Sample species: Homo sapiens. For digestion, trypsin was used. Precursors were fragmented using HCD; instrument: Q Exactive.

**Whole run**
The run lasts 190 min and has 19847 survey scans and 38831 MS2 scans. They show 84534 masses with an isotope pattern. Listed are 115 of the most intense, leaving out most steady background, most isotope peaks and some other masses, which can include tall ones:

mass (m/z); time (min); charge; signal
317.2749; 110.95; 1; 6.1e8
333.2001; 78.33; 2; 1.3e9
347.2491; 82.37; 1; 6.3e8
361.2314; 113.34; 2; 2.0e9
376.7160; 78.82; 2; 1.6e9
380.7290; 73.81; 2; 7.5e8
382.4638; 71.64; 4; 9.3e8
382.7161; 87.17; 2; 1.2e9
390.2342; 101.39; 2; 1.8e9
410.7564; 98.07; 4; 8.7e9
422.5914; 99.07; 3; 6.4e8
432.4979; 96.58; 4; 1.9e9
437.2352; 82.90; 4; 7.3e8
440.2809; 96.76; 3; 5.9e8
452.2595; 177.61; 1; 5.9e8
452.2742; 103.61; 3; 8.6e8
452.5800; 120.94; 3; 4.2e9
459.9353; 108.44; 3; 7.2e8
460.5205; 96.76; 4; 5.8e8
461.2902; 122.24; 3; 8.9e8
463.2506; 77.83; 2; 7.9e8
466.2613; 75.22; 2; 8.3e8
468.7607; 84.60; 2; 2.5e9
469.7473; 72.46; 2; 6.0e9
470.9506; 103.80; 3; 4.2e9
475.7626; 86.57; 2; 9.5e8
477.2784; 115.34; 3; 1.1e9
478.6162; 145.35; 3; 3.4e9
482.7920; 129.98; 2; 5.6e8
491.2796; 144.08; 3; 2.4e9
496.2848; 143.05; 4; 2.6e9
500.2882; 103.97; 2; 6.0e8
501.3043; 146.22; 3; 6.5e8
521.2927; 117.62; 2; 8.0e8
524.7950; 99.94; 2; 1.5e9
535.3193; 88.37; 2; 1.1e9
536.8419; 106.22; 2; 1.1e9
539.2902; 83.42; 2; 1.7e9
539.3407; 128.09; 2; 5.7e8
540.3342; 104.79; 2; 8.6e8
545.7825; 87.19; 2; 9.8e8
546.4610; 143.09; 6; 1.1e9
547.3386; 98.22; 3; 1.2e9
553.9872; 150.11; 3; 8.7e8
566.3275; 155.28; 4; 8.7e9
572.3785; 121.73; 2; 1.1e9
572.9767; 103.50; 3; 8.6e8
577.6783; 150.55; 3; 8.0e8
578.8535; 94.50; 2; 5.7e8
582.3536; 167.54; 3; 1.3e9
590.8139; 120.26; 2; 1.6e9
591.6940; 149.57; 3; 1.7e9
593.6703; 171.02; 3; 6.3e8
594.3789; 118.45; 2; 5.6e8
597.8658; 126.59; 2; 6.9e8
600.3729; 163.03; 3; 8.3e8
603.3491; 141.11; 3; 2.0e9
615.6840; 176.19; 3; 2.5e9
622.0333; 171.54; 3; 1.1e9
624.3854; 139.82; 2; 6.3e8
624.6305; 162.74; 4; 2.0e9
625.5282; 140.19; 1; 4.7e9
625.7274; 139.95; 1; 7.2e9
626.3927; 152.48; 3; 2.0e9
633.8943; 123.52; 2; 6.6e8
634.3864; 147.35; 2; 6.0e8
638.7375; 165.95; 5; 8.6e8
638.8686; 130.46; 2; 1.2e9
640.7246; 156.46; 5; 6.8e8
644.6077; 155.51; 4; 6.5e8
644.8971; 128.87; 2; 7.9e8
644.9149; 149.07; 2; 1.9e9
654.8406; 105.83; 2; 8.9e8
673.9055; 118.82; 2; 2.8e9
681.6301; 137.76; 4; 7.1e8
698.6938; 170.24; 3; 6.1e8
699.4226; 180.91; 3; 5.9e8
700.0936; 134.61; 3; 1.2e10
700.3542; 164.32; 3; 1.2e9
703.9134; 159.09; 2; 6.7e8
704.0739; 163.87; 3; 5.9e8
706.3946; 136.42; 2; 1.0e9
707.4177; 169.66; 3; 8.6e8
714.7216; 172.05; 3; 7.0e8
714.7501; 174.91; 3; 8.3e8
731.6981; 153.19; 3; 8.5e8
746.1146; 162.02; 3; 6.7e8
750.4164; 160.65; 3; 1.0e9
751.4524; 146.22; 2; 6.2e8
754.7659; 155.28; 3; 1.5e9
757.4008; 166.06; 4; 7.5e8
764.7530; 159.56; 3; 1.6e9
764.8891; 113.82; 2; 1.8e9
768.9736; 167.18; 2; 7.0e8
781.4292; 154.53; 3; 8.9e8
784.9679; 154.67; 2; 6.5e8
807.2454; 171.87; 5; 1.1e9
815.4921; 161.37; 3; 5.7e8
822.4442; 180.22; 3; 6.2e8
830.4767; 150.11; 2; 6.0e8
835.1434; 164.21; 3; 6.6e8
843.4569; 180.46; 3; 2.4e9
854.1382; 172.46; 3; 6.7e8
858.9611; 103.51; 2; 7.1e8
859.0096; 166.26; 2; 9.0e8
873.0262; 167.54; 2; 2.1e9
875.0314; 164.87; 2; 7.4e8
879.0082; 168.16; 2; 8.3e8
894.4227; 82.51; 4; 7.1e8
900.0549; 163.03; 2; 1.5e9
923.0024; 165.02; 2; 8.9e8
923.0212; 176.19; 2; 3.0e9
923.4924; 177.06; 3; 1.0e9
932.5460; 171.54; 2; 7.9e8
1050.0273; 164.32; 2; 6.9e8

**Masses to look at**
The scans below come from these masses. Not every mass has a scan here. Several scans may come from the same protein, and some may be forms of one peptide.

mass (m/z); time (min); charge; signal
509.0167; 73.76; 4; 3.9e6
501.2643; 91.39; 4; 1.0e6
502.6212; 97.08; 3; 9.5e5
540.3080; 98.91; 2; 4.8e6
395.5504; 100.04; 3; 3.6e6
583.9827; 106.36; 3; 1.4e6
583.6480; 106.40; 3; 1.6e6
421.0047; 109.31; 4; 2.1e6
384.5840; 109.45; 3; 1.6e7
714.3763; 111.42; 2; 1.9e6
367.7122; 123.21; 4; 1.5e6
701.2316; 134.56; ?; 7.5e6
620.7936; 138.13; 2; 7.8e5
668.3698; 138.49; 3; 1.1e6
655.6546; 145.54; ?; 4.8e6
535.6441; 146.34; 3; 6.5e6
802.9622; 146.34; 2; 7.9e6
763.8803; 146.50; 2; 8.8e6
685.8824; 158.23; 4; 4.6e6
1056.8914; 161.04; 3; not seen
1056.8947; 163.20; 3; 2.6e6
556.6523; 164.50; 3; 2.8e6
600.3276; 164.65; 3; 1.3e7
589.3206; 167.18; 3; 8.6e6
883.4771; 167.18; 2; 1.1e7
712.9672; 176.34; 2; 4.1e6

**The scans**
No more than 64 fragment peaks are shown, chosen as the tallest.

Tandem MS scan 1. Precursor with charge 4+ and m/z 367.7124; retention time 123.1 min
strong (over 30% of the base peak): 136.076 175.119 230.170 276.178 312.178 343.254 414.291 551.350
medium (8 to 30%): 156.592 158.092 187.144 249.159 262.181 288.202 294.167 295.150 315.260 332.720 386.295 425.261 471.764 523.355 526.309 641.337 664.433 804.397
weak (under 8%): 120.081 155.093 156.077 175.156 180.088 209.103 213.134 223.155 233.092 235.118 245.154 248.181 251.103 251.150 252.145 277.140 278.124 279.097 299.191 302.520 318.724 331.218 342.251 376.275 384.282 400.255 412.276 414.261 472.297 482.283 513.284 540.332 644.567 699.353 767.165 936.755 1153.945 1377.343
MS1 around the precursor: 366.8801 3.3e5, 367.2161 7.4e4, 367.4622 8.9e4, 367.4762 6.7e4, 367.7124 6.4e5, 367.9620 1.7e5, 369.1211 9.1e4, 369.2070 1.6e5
Likeliest peptide: (+229.16)-LAHLYDTLHR
Confidence: 99%
From: Dedicator of cytokinesis protein 9 (DOCK9, Q9BZ29)
Peak annotations:
- Imm-Y, 136.076
- y2++, 156.592
- y1-NH3+, 158.092
- y1+, 175.119
- internal AH, 209.103
- y3++, 213.134
- internal HL-CO, 223.155
- cleaved tag, 230.170
- internal YD-CO, 251.103
- internal HL, 251.150
- b3++, 276.178
- internal YD, 279.097
- y2-H2O+, 294.167
- y2-NH3+, 295.150
- y2+, 312.178
- a1+, 315.260
- b4++, 332.720
- b1+, 343.254
- a2+, 386.295
- b2+, 414.291
- y3+, 425.261
- b6++, 471.764
- b7-H2O++, 513.284
- a3+, 523.355
- y4+, 526.309
- b3+, 551.350
- y5+, 641.337
- b4+, 664.433
- y6+, 804.397

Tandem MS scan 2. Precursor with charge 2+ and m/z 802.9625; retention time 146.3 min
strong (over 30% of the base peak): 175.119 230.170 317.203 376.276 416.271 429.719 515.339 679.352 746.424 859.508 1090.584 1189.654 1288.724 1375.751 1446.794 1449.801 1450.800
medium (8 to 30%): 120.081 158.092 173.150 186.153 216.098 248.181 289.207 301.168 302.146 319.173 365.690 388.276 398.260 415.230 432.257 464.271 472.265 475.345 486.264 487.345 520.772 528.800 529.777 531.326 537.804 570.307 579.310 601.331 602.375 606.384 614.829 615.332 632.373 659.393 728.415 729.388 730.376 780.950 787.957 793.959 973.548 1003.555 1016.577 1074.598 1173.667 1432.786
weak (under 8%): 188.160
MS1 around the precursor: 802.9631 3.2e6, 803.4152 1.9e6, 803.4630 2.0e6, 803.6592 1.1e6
Likeliest peptide: (+229.16)-SVVSGSINTVLGSR
Confidence: 99%
From: Perilipin-2 (PLIN2, Q99541)
Peak annotations:
- y1-NH3+, 158.092
- y1+, 175.119
- internal NT, 216.098
- cleaved tag, 230.170
- a1+, 289.207
- y3-NH3+, 302.146
- b1+, 317.203
- y3+, 319.173
- a2+, 388.276
- b2-H2O+, 398.260
- y4-NH3+, 415.230
- b2+, 416.271
- y4+, 432.257
- a3+, 487.345
- b3+, 515.339
- y5+, 531.326
- b4+, 602.375
- y6+, 632.373
- b5+, 659.393
- b6-H2O+, 728.415
- y7-NH3+, 729.388
- b6+, 746.424
- prec-H2O++, 793.959
- b7+, 859.508
- b8+, 973.548
- y10+, 1003.555
- b9+, 1074.598
- y11+, 1090.584
- b10+, 1173.667
- y12+, 1189.654
- y13+, 1288.724

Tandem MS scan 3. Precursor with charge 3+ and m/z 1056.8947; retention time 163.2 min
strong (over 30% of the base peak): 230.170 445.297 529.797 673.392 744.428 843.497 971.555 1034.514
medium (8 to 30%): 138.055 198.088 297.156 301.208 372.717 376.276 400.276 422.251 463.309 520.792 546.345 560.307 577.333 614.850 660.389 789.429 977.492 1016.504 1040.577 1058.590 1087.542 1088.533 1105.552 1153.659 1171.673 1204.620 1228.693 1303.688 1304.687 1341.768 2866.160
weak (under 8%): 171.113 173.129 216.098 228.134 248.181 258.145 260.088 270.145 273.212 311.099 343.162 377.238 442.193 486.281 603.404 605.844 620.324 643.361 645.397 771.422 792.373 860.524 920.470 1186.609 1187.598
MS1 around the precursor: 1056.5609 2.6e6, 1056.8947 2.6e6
Likeliest peptide: (+229.16)-AVC(+57.02)LAVQSIGIGDSSIVVAGGMENM(+15.99)SK(+229.16) picked at isotope +1
Confidence: 55%
Not ruled out: (+229.16)-AVC(+57.02)LAVQSIGIGDSSIVVAGGM(+15.99)ENMSK(+229.16) picked at isotope +1 (confidence 45%)
The fragments leave the site open.
From: Acetyl-CoA acetyltransferase, cytosolic (ACAT2, Q9BWD1)
Peak annotations (first sequence):
- internal AV, 171.113
- internal QS-H2O, 198.088
- internal QS, 216.098
- internal VQ, 228.134
- cleaved tag, 230.170
- internal SIG, 258.145
- internal GDS, 260.088
- a1+, 273.212
- b1+, 301.208
- internal GIGD, 343.162
- y1+, 376.276
- b2+, 400.276
- y2-H2O+, 445.297
- y2+, 463.309
- y3-CH4SO+, 546.345
- b3+, 560.307
- a4+, 645.397
- y4-CH4SO+, 660.389
- b4+, 673.392
- b5+, 744.428
- y5-CH4SO+, 789.429
- b6+, 843.497
- y6-CH4SO+, 920.470
- b7+, 971.555
- y7-CH4SO+, 977.492
- y8-CH4SO+, 1034.514
- b8-H2O+, 1040.577
- b8+, 1058.590
- y9-CH4SO+, 1105.552
- b9-H2O+, 1153.659
- b9+, 1171.673
- y10-CH4SO+, 1204.620
- b10+, 1228.693
- y11-CH4SO+, 1303.688
- y24++, 1304.687
- b11+, 1341.768

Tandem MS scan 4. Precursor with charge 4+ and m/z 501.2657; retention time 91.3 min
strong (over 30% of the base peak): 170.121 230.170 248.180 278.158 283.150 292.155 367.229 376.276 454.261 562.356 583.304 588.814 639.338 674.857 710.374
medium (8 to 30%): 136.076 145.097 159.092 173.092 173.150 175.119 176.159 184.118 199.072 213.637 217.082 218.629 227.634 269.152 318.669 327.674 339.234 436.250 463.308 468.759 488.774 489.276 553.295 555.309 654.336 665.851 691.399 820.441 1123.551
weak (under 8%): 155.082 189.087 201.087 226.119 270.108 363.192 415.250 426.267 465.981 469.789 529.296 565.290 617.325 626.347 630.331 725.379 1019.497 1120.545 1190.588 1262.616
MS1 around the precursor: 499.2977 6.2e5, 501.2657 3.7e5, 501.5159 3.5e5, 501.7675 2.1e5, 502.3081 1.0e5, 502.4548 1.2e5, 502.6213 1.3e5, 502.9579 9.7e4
Likeliest peptide: (+229.16)-HSEAATAQ(+0.98)REEWK(+229.16)
Confidence: 90%
From: Heterogeneous nuclear ribonucleoprotein D0 (HNRNPD, Q14103)
Peak annotations:
- internal AT-CO, 145.097
- internal AT-H2O, 155.082
- Imm-W, 159.092
- internal AT, 173.092
- b1++, 184.118
- internal SE-CO, 189.087
- internal SE-H2O, 199.072
- internal EA, 201.087
- internal SE, 217.082
- b2-H2O++, 218.629
- b2++, 227.634
- cleaved tag, 230.170
- b3-H2O++, 283.150
- b3++, 292.155
- b4-H2O++, 318.669
- b4++, 327.674
- a1+, 339.234
- b5++, 363.192
- b1+, 367.229
- y1+, 376.276
- a2+, 426.267
- b2-H2O+, 436.250
- b2+, 454.261
- y5++, 488.774
- y5++ 13C, 489.276
- y6++, 553.295
- a3+, 555.309
- y2+, 562.356
- b3-H2O+, 565.290
- b3+, 583.304
- y7++, 588.814
- a4+, 626.347
- y8-H2O++, 630.331
- y8++, 639.338
- b4+, 654.336
- y9-H2O++, 665.851
- y9++, 674.857
- y3+, 691.399
- y10++, 710.374
- b5+, 725.379
- y4+, 820.441

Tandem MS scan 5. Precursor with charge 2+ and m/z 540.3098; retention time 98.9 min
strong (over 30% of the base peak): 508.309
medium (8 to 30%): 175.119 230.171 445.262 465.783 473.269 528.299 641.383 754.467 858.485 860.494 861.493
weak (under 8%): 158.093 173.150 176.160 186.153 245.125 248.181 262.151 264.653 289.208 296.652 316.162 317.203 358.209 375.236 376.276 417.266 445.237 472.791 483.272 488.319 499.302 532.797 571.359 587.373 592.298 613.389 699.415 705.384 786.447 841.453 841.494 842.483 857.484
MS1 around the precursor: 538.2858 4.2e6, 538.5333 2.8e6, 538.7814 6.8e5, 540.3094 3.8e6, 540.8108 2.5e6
Likeliest peptide: (+229.16)-SQM(+15.99)LLSR
Confidence: 99%
From: Protein NipSnap homolog 1 (NIPSNAP1, Q9BPW8)
Peak annotations:
- y1-NH3+, 158.093
- y1+, 175.119
- cleaved tag, 230.171
- y2-NH3+, 245.125
- y2+, 262.151
- a1+, 289.208
- b1+, 317.203
- y3-NH3+, 358.209
- y3+, 375.236
- a2+, 417.266
- b2+, 445.262
- y4+, 488.319
- prec-CH4SO++, 508.309
- b3-CH4SO+, 528.299
- y5-CH4SO+, 571.359
- b3+, 592.298
- b4-CH4SO+, 641.383
- y6-CH4SO+, 699.415
- b4+, 705.384
- b5-CH4SO+, 754.467
- b6-CH4SO+, 841.494

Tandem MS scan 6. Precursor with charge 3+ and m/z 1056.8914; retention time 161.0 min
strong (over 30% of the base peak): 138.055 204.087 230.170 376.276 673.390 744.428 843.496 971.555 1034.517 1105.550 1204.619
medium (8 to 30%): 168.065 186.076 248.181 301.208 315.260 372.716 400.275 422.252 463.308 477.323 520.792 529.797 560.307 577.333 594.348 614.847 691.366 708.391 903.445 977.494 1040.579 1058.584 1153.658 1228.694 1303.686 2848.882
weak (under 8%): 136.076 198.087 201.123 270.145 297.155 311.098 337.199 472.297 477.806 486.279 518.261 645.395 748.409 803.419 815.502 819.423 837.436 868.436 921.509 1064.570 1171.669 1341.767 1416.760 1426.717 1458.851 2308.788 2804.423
Likeliest peptide: (+229.16)-AVC(+57.02)LAVQSIGIGDSSIVVAGGM(+15.99)ENMSK(+229.16) picked at isotope +1
Confidence: 99%
From: Acetyl-CoA acetyltransferase, cytosolic (ACAT2, Q9BWD1)
Peak annotations:
- internal SI, 201.123
- cleaved tag, 230.170
- b1+, 301.208
- y1+, 376.276
- b2+, 400.275
- y2+, 463.308
- b3+, 560.307
- y3+, 594.348
- a4+, 645.395
- b4+, 673.390
- y4-NH3+, 691.366
- y4+, 708.391
- b5+, 744.428
- a6+, 815.502
- y5-H2O+, 819.423
- y5+, 837.436
- b6+, 843.496
- b7+, 971.555
- y7-CH4SO+, 977.494
- y8-CH4SO+, 1034.517
- b8-H2O+, 1040.579
- b8+, 1058.584
- y9-CH4SO+, 1105.550
- b9-H2O+, 1153.658
- b9+, 1171.669
- y10-CH4SO+, 1204.619
- b10+, 1228.694
- y11-CH4SO+, 1303.686
- b11+, 1341.767

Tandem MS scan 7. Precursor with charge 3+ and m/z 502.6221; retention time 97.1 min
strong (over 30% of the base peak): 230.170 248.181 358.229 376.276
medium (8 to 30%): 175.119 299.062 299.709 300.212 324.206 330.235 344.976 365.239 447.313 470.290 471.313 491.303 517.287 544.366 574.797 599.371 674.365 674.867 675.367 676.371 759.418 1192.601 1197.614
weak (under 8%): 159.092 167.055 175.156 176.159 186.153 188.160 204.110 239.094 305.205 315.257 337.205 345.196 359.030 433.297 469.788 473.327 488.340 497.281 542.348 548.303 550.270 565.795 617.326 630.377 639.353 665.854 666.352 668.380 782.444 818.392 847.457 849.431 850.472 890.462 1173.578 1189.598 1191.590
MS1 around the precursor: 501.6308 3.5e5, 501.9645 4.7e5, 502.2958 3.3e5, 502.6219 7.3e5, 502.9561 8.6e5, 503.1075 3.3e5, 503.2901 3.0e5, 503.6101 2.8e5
Likeliest peptide: (+229.16)-QLQMERDK(+229.16)
Confidence: 90%
From: Golgin subfamily A member 2 (GOLGA2, Q08379)
Peak annotations:
- cleaved tag, 230.170
- y3++, 324.206
- a1+, 330.235
- b1+, 358.229
- y1+, 376.276
- b2+, 471.313
- y2+, 491.303
- b7++, 565.795
- b3+, 599.371
- y3-NH3+, 630.377
- y4-NH3+, 759.418
- y5-NH3+, 890.462

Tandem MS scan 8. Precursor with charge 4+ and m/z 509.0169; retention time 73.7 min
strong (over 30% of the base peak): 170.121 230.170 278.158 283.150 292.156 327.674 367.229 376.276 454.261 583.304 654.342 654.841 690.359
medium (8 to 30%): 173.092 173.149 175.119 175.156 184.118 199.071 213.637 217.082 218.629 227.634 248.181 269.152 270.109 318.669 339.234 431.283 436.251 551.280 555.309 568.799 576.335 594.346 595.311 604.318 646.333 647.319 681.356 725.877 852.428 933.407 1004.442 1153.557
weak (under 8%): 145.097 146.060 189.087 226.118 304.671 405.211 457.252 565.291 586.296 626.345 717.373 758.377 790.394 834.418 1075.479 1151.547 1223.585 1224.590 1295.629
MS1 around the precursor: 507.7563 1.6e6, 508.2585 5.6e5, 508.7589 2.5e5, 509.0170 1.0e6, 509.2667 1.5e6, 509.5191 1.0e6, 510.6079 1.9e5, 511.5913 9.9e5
Relative to scan 4, this peptide measures about 31.00 Da heavier. Recurring here: scan 4's b1++, b2+, b2++, b3+, b3++, b4+, b4++ and y1+. Shifted by that mass, divided by the ion's charge: scan 4's y6++ to 568.799, y7++ to 604.318, y8++ to 654.841, y9++ to 690.359, y10++ to 725.877.
Likeliest peptide: (+229.16)-HSEAATAQREEW(+31.99)K(+229.16)
Confidence: 90%
From: Heterogeneous nuclear ribonucleoprotein D0 (HNRNPD, Q14103)
Peak annotations:
- internal AT-CO, 145.097
- internal AT, 173.092
- b1++, 184.118
- internal SE-CO, 189.087
- internal SE-H2O, 199.071
- internal SE, 217.082
- b2-H2O++, 218.629
- b2++, 227.634
- cleaved tag, 230.170
- b3-H2O++, 283.150
- b3++, 292.156
- b4-H2O++, 318.669
- b4++, 327.674
- a1+, 339.234
- b1+, 367.229
- y1+, 376.276
- b2-H2O+, 436.251
- b2+, 454.261
- internal TAQR, 457.252
- a3+, 555.309
- b3-H2O+, 565.291
- y6++, 568.799
- y2-H2O+, 576.335
- b3+, 583.304
- y2+, 594.346
- y7-H2O++, 595.311
- y7++, 604.318
- a4+, 626.345
- y8-NH3++, 646.333
- b10-NH3++, 647.319
- b4+, 654.342
- y8++, 654.841
- y9-H2O++, 681.356
- y9++, 690.359
- y10++, 725.877
- y11++, 790.394
- y4-H2O+, 834.418
- y4+, 852.428

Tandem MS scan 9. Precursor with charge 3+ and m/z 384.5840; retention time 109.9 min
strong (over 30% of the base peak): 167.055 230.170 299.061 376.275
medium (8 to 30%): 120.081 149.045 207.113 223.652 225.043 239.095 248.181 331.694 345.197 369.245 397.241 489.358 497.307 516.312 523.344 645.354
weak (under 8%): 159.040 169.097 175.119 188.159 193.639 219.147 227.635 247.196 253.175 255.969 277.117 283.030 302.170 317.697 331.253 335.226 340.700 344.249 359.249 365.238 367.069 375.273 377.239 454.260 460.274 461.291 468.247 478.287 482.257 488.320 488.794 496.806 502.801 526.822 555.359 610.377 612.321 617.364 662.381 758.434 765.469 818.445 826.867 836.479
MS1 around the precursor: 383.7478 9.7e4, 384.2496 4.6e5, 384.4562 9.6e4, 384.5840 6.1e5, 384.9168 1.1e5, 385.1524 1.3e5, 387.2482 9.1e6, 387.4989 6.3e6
Likeliest peptide: none found

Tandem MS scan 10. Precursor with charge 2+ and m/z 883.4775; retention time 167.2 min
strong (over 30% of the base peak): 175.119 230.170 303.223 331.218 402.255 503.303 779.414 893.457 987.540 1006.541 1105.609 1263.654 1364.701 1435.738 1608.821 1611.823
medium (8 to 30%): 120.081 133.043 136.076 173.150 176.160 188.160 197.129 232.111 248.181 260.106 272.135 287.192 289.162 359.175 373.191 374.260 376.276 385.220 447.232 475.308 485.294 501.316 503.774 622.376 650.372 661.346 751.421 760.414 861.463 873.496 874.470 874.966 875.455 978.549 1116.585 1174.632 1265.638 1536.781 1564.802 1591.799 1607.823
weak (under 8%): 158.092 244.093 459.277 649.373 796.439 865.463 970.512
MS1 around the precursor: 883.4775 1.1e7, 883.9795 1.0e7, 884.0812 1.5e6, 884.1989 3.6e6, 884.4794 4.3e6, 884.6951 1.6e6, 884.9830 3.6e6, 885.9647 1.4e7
Likeliest peptide: (+229.16)-TATFENIVC(+57.02)VLNR
Confidence: 99%
From: TNF receptor-associated factor 2 (TRAF2, Q12933)
Peak annotations:
- Imm-F, 120.081
- Imm-C(cam), 133.043
- y1-NH3+, 158.092
- y1+, 175.119
- cleaved tag, 230.170
- internal VC(+57.02)-CO, 232.111
- internal EN, 244.093
- internal VC(+57.02), 260.106
- y2-NH3+, 272.135
- y2+, 289.162
- a1+, 303.223
- b1+, 331.218
- internal VC(+57.02)V, 359.175
- internal IVC(+57.02), 373.191
- a2+, 374.260
- y3-NH3+, 385.220
- b2+, 402.255
- a3+, 475.308
- b3-H2O+, 485.294
- y4+, 501.316
- b3+, 503.303
- a4+, 622.376
- b4+, 650.372
- y5+, 661.346
- a5+, 751.421
- y6+, 760.414
- b5+, 779.414
- a6+, 865.463
- y7+, 873.496
- prec-H2O++, 874.470
- prec-NH3++, 874.966
- b6+, 893.457
- y8-NH3+, 970.512
- a7+, 978.549
- y8+, 987.540
- b7+, 1006.541
- b8+, 1105.609
- y9+, 1116.585
- y10+, 1263.654
- b9+, 1265.638
- b10+, 1364.701
- y12+, 1435.738

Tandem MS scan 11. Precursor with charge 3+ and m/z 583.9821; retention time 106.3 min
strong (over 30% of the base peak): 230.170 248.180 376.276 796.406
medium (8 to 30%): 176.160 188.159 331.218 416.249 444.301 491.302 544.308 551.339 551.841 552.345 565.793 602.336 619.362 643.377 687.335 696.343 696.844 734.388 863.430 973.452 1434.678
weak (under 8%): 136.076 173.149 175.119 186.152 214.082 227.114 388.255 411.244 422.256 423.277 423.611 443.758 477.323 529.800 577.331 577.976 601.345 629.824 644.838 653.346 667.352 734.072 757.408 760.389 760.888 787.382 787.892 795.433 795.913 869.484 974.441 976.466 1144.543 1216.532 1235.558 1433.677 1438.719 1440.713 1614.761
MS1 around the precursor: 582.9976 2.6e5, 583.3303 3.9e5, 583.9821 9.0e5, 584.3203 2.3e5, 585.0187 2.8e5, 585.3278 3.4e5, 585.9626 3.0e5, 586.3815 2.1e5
Likeliest peptide: (+229.16)-WQVSREDQDK(+229.16) picked at isotope +1
Confidence: 99%
From: Acetyl-CoA acetyltransferase, cytosolic (ACAT2, Q9BWD1)
Peak annotations:
- cleaved tag, 230.170
- y1+, 376.276
- a1+, 388.255
- b1+, 416.249
- b5++, 443.758
- y2+, 491.302
- b2+, 544.308
- b7++, 565.793
- prec-NH3+++, 577.976
- y3-H2O+, 601.345
- y3-NH3+, 602.336
- y3+, 619.362
- b8++, 629.824
- b3+, 643.377
- y9++, 667.352
- b9++, 687.335
- y4+, 734.388
- y5+, 863.430
- b5-NH3+, 869.484

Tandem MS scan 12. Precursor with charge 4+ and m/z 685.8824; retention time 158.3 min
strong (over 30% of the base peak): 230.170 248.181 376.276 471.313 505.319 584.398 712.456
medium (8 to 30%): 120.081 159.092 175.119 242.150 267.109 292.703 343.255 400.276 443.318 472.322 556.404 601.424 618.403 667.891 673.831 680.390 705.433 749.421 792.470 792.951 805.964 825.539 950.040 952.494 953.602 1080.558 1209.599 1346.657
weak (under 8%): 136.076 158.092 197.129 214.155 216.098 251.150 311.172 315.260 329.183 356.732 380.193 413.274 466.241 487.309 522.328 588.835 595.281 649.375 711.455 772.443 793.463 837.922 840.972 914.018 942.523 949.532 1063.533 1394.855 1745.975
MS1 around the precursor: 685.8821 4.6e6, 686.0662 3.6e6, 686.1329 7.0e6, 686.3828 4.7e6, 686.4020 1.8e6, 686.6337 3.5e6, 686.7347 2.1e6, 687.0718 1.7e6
Likeliest peptide: (+229.16)-IGALQLQLSQLHEQC(+57.02)SSLEK(+229.16)
Confidence: 99%
From: RUN and FYVE domain-containing protein 1 (RUFY1, Q96T51)
Peak annotations:
- internal LQ-CO, 214.155
- internal SQ, 216.098
- cleaved tag, 230.170
- internal LQ, 242.150
- internal LH, 251.150
- internal HE, 267.109
- internal QLS-H2O, 311.172
- a1+, 315.260
- internal QLS, 329.183
- b1+, 343.255
- y1+, 376.276
- internal LHE, 380.193
- b2+, 400.276
- a3+, 443.318
- internal SQLH, 466.241
- b3+, 471.313
- y2-H2O+, 487.309
- y2+, 505.319
- a4+, 556.404
- b4+, 584.398
- y3+, 618.403
- y9++, 673.831
- y4+, 705.433
- b5+, 712.456
- y5+, 792.470
- b6+, 825.539
- y12++, 837.922
- y6+, 952.494
- b7+, 953.602
- y7-NH3+, 1063.533
- y7+, 1080.558
- y8+, 1209.599
- y9+, 1346.657
- b11+, 1394.855

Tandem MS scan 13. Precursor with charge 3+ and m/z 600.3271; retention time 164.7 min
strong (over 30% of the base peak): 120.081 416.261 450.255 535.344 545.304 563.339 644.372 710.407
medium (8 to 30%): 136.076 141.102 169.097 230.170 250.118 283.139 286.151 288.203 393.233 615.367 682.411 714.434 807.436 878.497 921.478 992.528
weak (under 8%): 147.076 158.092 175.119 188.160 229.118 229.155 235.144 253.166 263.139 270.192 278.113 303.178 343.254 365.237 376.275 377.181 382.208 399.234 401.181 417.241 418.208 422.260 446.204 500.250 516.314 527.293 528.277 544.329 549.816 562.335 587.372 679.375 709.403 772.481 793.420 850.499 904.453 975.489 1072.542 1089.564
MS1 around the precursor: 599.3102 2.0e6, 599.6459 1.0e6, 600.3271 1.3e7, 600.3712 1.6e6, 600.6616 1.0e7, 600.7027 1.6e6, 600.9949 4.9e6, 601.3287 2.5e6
Likeliest peptide: (+229.16)-YGLFPANYVELRQ
Confidence: 99%
From: Src substrate cortactin (CTTN, Q14247)
Peak annotations:
- Imm-F, 120.081
- Imm-Y, 136.076
- internal PA-CO, 141.102
- y1+, 147.076
- internal PA, 169.097
- internal VE, 229.118
- cleaved tag, 230.170
- internal YV-CO, 235.144
- internal NY-CO, 250.118
- internal YV, 263.139
- internal LR, 270.192
- internal NY, 278.113
- internal PAN, 283.139
- y2-NH3+, 286.151
- y2+, 303.178
- a1+, 365.237
- internal NYV, 377.181
- b1+, 393.233
- y3-NH3+, 399.234
- y3+, 416.261
- a2+, 422.260
- internal PANY, 446.204
- b2+, 450.255
- y4-H2O+, 527.293
- y4-NH3+, 528.277
- a3+, 535.344
- y4+, 545.304
- b3+, 563.339
- y5+, 644.372
- a4+, 682.411
- b4+, 710.407
- y6+, 807.436
- a6+, 850.499
- b6+, 878.497
- y7-NH3+, 904.453
- y7+, 921.478
- y8-NH3+, 975.489
- y9-NH3+, 1072.542
- y9+, 1089.564

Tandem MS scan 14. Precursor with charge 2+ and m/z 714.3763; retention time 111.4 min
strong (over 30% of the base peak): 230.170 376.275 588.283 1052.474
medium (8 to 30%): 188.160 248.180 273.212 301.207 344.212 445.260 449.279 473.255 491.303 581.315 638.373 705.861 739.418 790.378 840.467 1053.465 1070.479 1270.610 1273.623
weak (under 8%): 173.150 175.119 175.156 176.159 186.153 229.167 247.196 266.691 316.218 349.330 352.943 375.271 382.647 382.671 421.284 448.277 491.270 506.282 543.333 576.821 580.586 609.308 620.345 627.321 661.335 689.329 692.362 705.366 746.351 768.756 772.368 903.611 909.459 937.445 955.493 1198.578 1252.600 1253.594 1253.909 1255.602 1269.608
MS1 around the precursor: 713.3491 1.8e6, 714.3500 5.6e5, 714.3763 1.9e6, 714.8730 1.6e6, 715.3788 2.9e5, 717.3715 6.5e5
Likeliest peptide: (+229.16)-NEDTTFDK(+229.16)
Confidence: 99%
From: RNA helicase aquarius (AQR, O60306)
Peak annotations:
- cleaved tag, 230.170
- a1+, 316.218
- b1+, 344.212
- y1+, 376.275
- a2+, 445.260
- b2+, 473.255
- y2+, 491.303
- b3+, 588.283
- y3+, 638.373
- a4+, 661.335
- b4+, 689.329
- prec-H2O++, 705.366
- prec-NH3++, 705.861
- y4+, 739.418
- b5-H2O+, 772.368
- b5+, 790.378
- y5+, 840.467
- b6+, 937.445
- y6+, 955.493
- b7+, 1052.474

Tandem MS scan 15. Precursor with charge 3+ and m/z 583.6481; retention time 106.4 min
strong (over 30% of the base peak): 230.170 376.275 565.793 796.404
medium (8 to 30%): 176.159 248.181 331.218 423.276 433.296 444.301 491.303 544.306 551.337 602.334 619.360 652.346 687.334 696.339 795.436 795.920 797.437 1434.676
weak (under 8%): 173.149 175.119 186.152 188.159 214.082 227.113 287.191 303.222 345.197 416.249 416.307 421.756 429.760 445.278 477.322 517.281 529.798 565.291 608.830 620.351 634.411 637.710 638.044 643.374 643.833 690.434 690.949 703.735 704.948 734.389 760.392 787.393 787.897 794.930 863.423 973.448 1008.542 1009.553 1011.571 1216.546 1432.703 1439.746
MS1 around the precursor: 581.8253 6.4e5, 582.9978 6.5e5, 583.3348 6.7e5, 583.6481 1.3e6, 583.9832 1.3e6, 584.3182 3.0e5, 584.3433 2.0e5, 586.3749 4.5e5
Likeliest peptide: (+229.16)-WQVSREDQDK(+229.16)
Confidence: 99%
From: Acetyl-CoA acetyltransferase, cytosolic (ACAT2, Q9BWD1)
Peak annotations:
- cleaved tag, 230.170
- y1+, 376.275
- b1+, 416.249
- y2+, 491.303
- b2+, 544.306
- b7++, 565.793
- y3-NH3+, 602.334
- y3+, 619.360
- b3+, 643.374
- b9++, 687.334
- y4+, 734.389
- y5+, 863.423

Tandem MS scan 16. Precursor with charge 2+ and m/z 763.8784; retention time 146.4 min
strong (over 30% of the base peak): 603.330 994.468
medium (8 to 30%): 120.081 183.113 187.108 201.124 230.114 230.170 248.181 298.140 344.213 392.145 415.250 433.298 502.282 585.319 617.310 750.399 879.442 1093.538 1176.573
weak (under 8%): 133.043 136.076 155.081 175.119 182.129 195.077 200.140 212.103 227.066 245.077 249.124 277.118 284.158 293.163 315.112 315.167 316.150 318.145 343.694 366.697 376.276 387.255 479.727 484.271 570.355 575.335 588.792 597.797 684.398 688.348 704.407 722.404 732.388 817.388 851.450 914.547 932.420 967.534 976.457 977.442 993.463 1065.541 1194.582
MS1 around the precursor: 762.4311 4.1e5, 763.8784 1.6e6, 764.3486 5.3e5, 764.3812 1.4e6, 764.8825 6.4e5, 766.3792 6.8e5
Likeliest peptide: (+229.16)-NASTFEDVTQVS
Confidence: 99%
From: Src substrate cortactin (CTTN, Q14247)
Peak annotations:
- Imm-F, 120.081
- internal VT-H2O, 183.113
- y2-H2O+, 187.108
- internal VT, 201.124
- internal TQ-H2O, 212.103
- internal ED-H2O, 227.066
- internal TQ, 230.114
- cleaved tag, 230.170
- internal ED, 245.077
- internal TF, 249.124
- internal FE, 277.118
- y3-H2O+, 315.167
- y3-NH3+, 316.150
- b1+, 344.213
- a2+, 387.255
- internal FED, 392.145
- b2+, 415.250
- b3-H2O+, 484.271
- b3+, 502.282
- a4+, 575.335
- b4-H2O+, 585.319
- b4+, 603.330
- a5+, 722.404
- b5-H2O+, 732.388
- b5+, 750.399
- a6+, 851.450
- b6+, 879.442
- b7-H2O+, 976.457
- b7-NH3+, 977.442
- b7+, 994.468
- a8+, 1065.541
- b8+, 1093.538
- b9-H2O+, 1176.573
- b9+, 1194.582

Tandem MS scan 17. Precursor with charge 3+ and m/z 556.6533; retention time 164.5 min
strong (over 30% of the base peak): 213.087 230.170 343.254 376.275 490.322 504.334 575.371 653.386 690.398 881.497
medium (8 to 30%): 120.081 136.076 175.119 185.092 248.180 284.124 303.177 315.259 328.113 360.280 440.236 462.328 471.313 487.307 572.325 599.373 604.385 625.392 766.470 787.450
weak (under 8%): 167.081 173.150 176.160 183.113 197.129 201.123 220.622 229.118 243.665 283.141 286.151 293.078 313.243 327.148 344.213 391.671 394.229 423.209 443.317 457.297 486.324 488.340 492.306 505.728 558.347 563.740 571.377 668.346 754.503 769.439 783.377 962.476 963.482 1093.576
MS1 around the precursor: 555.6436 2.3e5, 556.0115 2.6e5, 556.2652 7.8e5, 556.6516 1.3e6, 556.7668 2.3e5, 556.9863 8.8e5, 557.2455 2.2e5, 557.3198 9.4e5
Likeliest peptide: (+229.16)-LFYLDPDAQK(+229.16)
Confidence: 99%
From: Dedicator of cytokinesis protein 9 (DOCK9, Q9BZ29)
Peak annotations:
- Imm-F, 120.081
- Imm-Y, 136.076
- internal DP-CO, 185.092
- internal LD-CO, 201.123
- internal DP, 213.087
- internal LD, 229.118
- cleaved tag, 230.170
- internal PDA, 284.124
- a1+, 315.259
- internal DPD, 328.113
- b1+, 343.254
- y1+, 376.275
- y5++, 394.229
- a2+, 462.328
- y2-H2O+, 486.324
- y2-NH3+, 487.307
- b2+, 490.322
- y2+, 504.334
- y3-NH3+, 558.347
- y3+, 575.371
- a3+, 625.392
- b3+, 653.386
- y4+, 690.398
- b4+, 766.470
- y5-H2O+, 769.439
- y5+, 787.450
- b5+, 881.497
- b7+, 1093.576

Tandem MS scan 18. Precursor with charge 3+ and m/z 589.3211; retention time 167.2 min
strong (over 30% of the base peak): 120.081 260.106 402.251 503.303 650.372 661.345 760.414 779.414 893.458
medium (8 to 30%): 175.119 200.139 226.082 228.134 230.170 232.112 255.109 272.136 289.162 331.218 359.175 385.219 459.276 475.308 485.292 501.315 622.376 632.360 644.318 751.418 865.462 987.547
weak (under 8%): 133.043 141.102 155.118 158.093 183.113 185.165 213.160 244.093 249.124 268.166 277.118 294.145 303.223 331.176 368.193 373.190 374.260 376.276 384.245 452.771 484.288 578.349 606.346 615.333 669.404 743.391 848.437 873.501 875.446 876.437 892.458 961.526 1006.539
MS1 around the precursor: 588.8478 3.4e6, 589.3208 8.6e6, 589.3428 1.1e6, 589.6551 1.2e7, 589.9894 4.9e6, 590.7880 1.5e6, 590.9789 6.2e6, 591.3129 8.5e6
The same neutral mass as scan 10, in a different charge state and at about the same time. The peaks in common include that scan's b7+, y1+, y2+, y4+, y5+, y6+, y7+ and y8+.
Likeliest peptide: (+229.16)-TATFENIVC(+57.02)VLNR
Confidence: 99%
From: TNF receptor-associated factor 2 (TRAF2, Q12933)
Peak annotations:
- Imm-F, 120.081
- Imm-C(cam), 133.043
- y1-NH3+, 158.093
- y1+, 175.119
- internal IV-CO, 185.165
- internal NI-CO, 200.139
- internal IV, 213.160
- internal EN-H2O, 226.082
- internal NI, 228.134
- cleaved tag, 230.170
- internal VC(+57.02)-CO, 232.112
- internal EN, 244.093
- internal TF, 249.124
- internal VC(+57.02), 260.106
- y2-NH3+, 272.136
- internal FE, 277.118
- y2+, 289.162
- a1+, 303.223
- y5++, 331.176
- b1+, 331.218
- internal VC(+57.02)V, 359.175
- internal IVC(+57.02), 373.190
- a2+, 374.260
- b2-H2O+, 384.245
- y3-NH3+, 385.219
- a3+, 475.308
- y4-NH3+, 484.288
- b3-H2O+, 485.292
- y4+, 501.315
- b3+, 503.303
- a4+, 622.376
- b4-H2O+, 632.360
- y5-NH3+, 644.318
- b4+, 650.372
- y5+, 661.345
- y6-NH3+, 743.391
- a5+, 751.418
- y6+, 760.414
- b5+, 779.414
- a6+, 865.462
- y7+, 873.501
- b6-H2O+, 875.446
- b6-NH3+, 876.437
- b6+, 893.458
- y8+, 987.547
- b7+, 1006.539

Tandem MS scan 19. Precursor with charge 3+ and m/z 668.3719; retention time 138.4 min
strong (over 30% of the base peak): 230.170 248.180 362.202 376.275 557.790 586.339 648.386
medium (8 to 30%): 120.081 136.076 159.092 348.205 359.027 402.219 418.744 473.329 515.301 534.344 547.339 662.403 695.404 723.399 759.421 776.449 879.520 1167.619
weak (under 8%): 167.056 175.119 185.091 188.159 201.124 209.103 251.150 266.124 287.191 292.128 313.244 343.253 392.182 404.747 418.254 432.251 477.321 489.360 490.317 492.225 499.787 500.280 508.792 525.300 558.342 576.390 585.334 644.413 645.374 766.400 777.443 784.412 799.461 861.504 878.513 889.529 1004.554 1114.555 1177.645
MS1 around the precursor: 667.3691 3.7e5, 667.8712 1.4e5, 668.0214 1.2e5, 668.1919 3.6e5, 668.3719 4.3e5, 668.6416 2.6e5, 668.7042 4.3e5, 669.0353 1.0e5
Likeliest peptide: (+229.16)-GDIAHIYDIQTGNK(+229.16)
Confidence: 99%
From: DDB1- and CUL4-associated factor 1 (DCAF1, Q9Y4B6)
Peak annotations:
- Imm-Y, 136.076
- internal AH, 209.103
- cleaved tag, 230.170
- internal HI, 251.150
- b1+, 287.191
- b5++, 362.202
- y1+, 376.275
- internal IYD, 392.182
- b2+, 402.219
- b6++, 418.744
- y2+, 490.317
- b7++, 500.280
- b3+, 515.301
- y3+, 547.339
- b8++, 557.790
- a4+, 558.342
- b4+, 586.339
- y4+, 648.386
- a5+, 695.404
- b5+, 723.399
- y5-NH3+, 759.421
- y5+, 776.449
- y6+, 889.529
- y7+, 1004.554
- y8+, 1167.619

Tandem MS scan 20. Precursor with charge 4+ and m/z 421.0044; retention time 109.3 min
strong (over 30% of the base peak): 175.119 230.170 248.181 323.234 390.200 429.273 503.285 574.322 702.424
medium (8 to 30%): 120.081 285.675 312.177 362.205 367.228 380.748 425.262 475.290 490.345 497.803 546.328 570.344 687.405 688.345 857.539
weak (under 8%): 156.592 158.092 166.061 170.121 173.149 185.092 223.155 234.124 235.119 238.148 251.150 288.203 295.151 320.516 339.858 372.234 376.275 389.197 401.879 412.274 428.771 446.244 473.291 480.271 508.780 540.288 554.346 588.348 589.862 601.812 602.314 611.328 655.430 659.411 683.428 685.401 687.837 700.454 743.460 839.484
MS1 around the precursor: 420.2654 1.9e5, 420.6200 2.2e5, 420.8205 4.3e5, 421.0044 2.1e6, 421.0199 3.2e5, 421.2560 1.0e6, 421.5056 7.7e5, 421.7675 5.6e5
Likeliest peptide: (+229.16)-C(+57.02)LAIHPDK(+229.16)IR
Confidence: 99%
From: Echinoderm microtubule-associated protein-like 4 (EML4, Q9HC35)
Peak annotations:
- y1-NH3+, 158.092
- y1+, 175.119
- internal IH-CO, 223.155
- cleaved tag, 230.170
- internal HP, 235.119
- internal IH, 251.150
- y2+, 288.203
- y3++, 323.234
- a1+, 362.205
- y4-NH3++, 372.234
- y4++, 380.748
- b1+, 390.200
- y5++, 429.273
- internal DK(+229.16), 473.291
- a2+, 475.290
- y6++, 497.803
- b2+, 503.285
- a3+, 546.328
- y7++, 554.346
- internal PDK(+229.16), 570.344
- b3+, 574.322
- y8++, 589.862
- a4+, 659.411
- internal PDK(+229.16)I, 683.428
- b4+, 687.405
- y4-NH3+, 743.460
- y5+, 857.539

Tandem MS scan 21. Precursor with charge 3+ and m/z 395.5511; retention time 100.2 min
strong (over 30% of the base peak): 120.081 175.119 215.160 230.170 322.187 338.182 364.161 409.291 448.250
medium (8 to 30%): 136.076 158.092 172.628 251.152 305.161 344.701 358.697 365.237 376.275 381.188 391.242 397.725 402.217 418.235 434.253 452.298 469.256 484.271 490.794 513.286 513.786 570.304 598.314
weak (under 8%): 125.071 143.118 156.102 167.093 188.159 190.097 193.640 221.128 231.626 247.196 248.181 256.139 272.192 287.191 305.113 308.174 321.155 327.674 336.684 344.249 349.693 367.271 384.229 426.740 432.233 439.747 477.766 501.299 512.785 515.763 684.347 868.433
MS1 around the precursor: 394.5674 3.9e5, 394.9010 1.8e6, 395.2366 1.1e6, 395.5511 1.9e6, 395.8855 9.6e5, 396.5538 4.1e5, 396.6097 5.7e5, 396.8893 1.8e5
Likeliest peptide: (+229.16)-RDNTFFR
Confidence: 99%
From: Periphilin-1 (PPHLN1, Q8NEY8)
Peak annotations:
- Imm-F, 120.081
- y1-NH3+, 158.092
- y1+, 175.119
- b1++, 193.640
- cleaved tag, 230.170
- b2++, 251.152
- y2-NH3+, 305.161
- b3++, 308.174
- y2+, 322.187
- b4-H2O++, 349.693
- b4++, 358.697
- b5++, 432.233
- y3+, 469.256
- b2-NH3+, 484.271
- b2+, 501.299
- y4+, 570.304
- b3-NH3+, 598.314
- y5+, 684.347

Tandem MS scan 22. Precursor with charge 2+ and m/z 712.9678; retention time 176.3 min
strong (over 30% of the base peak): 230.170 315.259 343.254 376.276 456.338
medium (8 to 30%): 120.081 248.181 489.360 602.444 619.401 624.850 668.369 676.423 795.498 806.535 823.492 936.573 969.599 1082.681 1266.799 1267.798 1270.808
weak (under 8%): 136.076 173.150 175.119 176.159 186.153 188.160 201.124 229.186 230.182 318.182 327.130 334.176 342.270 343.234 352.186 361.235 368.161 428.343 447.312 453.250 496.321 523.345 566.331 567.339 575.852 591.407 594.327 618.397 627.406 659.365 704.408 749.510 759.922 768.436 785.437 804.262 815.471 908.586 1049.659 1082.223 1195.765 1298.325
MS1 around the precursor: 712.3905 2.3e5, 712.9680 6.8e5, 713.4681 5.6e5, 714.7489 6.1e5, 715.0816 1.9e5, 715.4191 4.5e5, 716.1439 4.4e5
Likeliest peptide: (+229.16)-LLYGFLIK(+229.16)
Confidence: 99%
From: Nicastrin (NCSTN, Q92542)
Peak annotations:
- Imm-F, 120.081
- Imm-Y, 136.076
- cleaved tag, 230.170
- a1+, 315.259
- internal GFL, 318.182
- internal LYG, 334.176
- b1+, 343.254
- internal YGF, 368.161
- y1+, 376.276
- a2+, 428.343
- b2+, 456.338
- y2+, 489.360
- a3+, 591.407
- y3+, 602.444
- b3+, 619.401
- b4+, 676.423
- y4+, 749.510
- a5+, 795.498
- y5+, 806.535
- b5+, 823.492
- a6+, 908.586
- b6+, 936.573
- y6+, 969.599
- b7+, 1049.659
- y7+, 1082.681

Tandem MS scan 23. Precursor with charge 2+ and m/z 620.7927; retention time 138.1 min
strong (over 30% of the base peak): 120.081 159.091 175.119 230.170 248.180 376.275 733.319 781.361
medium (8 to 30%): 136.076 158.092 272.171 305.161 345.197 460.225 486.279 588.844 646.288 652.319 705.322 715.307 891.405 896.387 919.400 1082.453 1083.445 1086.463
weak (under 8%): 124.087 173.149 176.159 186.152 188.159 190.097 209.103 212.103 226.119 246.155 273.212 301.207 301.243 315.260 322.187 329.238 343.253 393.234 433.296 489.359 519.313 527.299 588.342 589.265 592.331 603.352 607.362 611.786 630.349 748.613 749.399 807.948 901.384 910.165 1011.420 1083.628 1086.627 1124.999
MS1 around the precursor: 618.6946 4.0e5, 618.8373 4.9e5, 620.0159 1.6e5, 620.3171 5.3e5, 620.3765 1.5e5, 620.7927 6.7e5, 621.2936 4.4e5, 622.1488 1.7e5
Likeliest peptide: (+229.16)-DN(+0.98)EGSWFR
Confidence: 99%
From: Protein NipSnap homolog 1 (NIPSNAP1, Q9BPW8)
Peak annotations:
- Imm-F, 120.081
- y1-NH3+, 158.092
- Imm-W, 159.091
- y1+, 175.119
- cleaved tag, 230.170
- y2-NH3+, 305.161
- y2+, 322.187
- b1+, 345.197
- b2+, 460.225
- b3+, 589.265
- prec-H2O++, 611.786
- b4+, 646.288
- y5+, 652.319
- a5+, 705.322
- b5-H2O+, 715.307
- b5+, 733.319
- y6+, 781.361
- a6+, 891.405
- y7+, 896.387
- b6-H2O+, 901.384
- b6+, 919.400

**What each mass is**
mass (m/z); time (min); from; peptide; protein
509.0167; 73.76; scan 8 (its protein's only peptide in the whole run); (+229.16)-HSEAATAQREEW(+31.99)K(+229.16); HNRNPD (rests on one peptide)
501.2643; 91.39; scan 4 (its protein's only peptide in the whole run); (+229.16)-HSEAATAQ(+0.98)REEWK(+229.16); HNRNPD (rests on one peptide)
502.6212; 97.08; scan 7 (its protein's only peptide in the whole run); (+229.16)-QLQMERDK(+229.16); GOLGA2 (rests on one peptide)
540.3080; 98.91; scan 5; (+229.16)-SQM(+15.99)LLSR; NIPSNAP1
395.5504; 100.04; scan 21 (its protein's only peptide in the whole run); (+229.16)-RDNTFFR; PPHLN1 (rests on one peptide)
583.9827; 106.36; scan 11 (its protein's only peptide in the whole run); (+229.16)-WQVSREDQDK(+229.16) picked at isotope +1; ACAT2 (rests on one peptide)
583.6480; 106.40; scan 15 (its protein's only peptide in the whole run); (+229.16)-WQVSREDQDK(+229.16); ACAT2 (rests on one peptide)
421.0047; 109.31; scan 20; (+229.16)-C(+57.02)LAIHPDK(+229.16)IR; EML4
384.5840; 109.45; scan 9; unknown; -
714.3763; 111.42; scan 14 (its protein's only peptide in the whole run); (+229.16)-NEDTTFDK(+229.16); AQR (rests on one peptide)
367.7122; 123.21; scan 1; (+229.16)-LAHLYDTLHR; DOCK9
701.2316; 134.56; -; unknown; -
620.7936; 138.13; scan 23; (+229.16)-DN(+0.98)EGSWFR; NIPSNAP1
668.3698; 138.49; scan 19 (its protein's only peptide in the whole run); (+229.16)-GDIAHIYDIQTGNK(+229.16); DCAF1 (rests on one peptide)
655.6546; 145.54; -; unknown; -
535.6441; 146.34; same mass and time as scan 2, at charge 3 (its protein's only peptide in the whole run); (+229.16)-SVVSGSINTVLGSR; PLIN2 (rests on one peptide)
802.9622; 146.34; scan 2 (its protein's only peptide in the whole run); (+229.16)-SVVSGSINTVLGSR; PLIN2 (rests on one peptide)
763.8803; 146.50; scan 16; (+229.16)-NASTFEDVTQVS; CTTN
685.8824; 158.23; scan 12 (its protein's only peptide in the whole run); (+229.16)-IGALQLQLSQLHEQC(+57.02)SSLEK(+229.16); RUFY1 (rests on one peptide)
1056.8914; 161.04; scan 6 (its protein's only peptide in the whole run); (+229.16)-AVC(+57.02)LAVQSIGIGDSSIVVAGGM(+15.99)ENMSK(+229.16) picked at isotope +1; ACAT2 (rests on one peptide)
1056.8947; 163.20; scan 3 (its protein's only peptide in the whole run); (+229.16)-AVC(+57.02)LAVQSIGIGDSSIVVAGGMENM(+15.99)SK(+229.16) picked at isotope +1 (site uncertain); ACAT2 (rests on one peptide)
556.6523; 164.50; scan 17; (+229.16)-LFYLDPDAQK(+229.16); DOCK9
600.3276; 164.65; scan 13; (+229.16)-YGLFPANYVELRQ; CTTN
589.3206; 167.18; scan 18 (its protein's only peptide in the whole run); (+229.16)-TATFENIVC(+57.02)VLNR; TRAF2 (rests on one peptide)
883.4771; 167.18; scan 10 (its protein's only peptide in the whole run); (+229.16)-TATFENIVC(+57.02)VLNR; TRAF2 (rests on one peptide)
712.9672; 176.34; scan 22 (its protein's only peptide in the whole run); (+229.16)-LLYGFLIK(+229.16); NCSTN (rests on one peptide)

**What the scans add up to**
- Scans 1 and 17: 2 peptides of Dedicator of cytokinesis protein 9 (DOCK9, Q9BZ29). These scans cover residues 338-347 and 1754-1763 of its 2069 residues.
- Scans 3, 6, 11 and 15: 2 peptides of Acetyl-CoA acetyltransferase, cytosolic (ACAT2, Q9BWD1). These scans cover residues 98-124 and 171-180 of its 397 residues.
- Scans 5 and 23: 2 peptides of Protein NipSnap homolog 1 (NIPSNAP1, Q9BPW8). These scans cover residues 38-45 and 156-162 of its 284 residues.
- Scans 13 and 16: 2 peptides of Src substrate cortactin (CTTN, Q14247). These scans cover residues 320-331 and 538-550 of its 550 residues.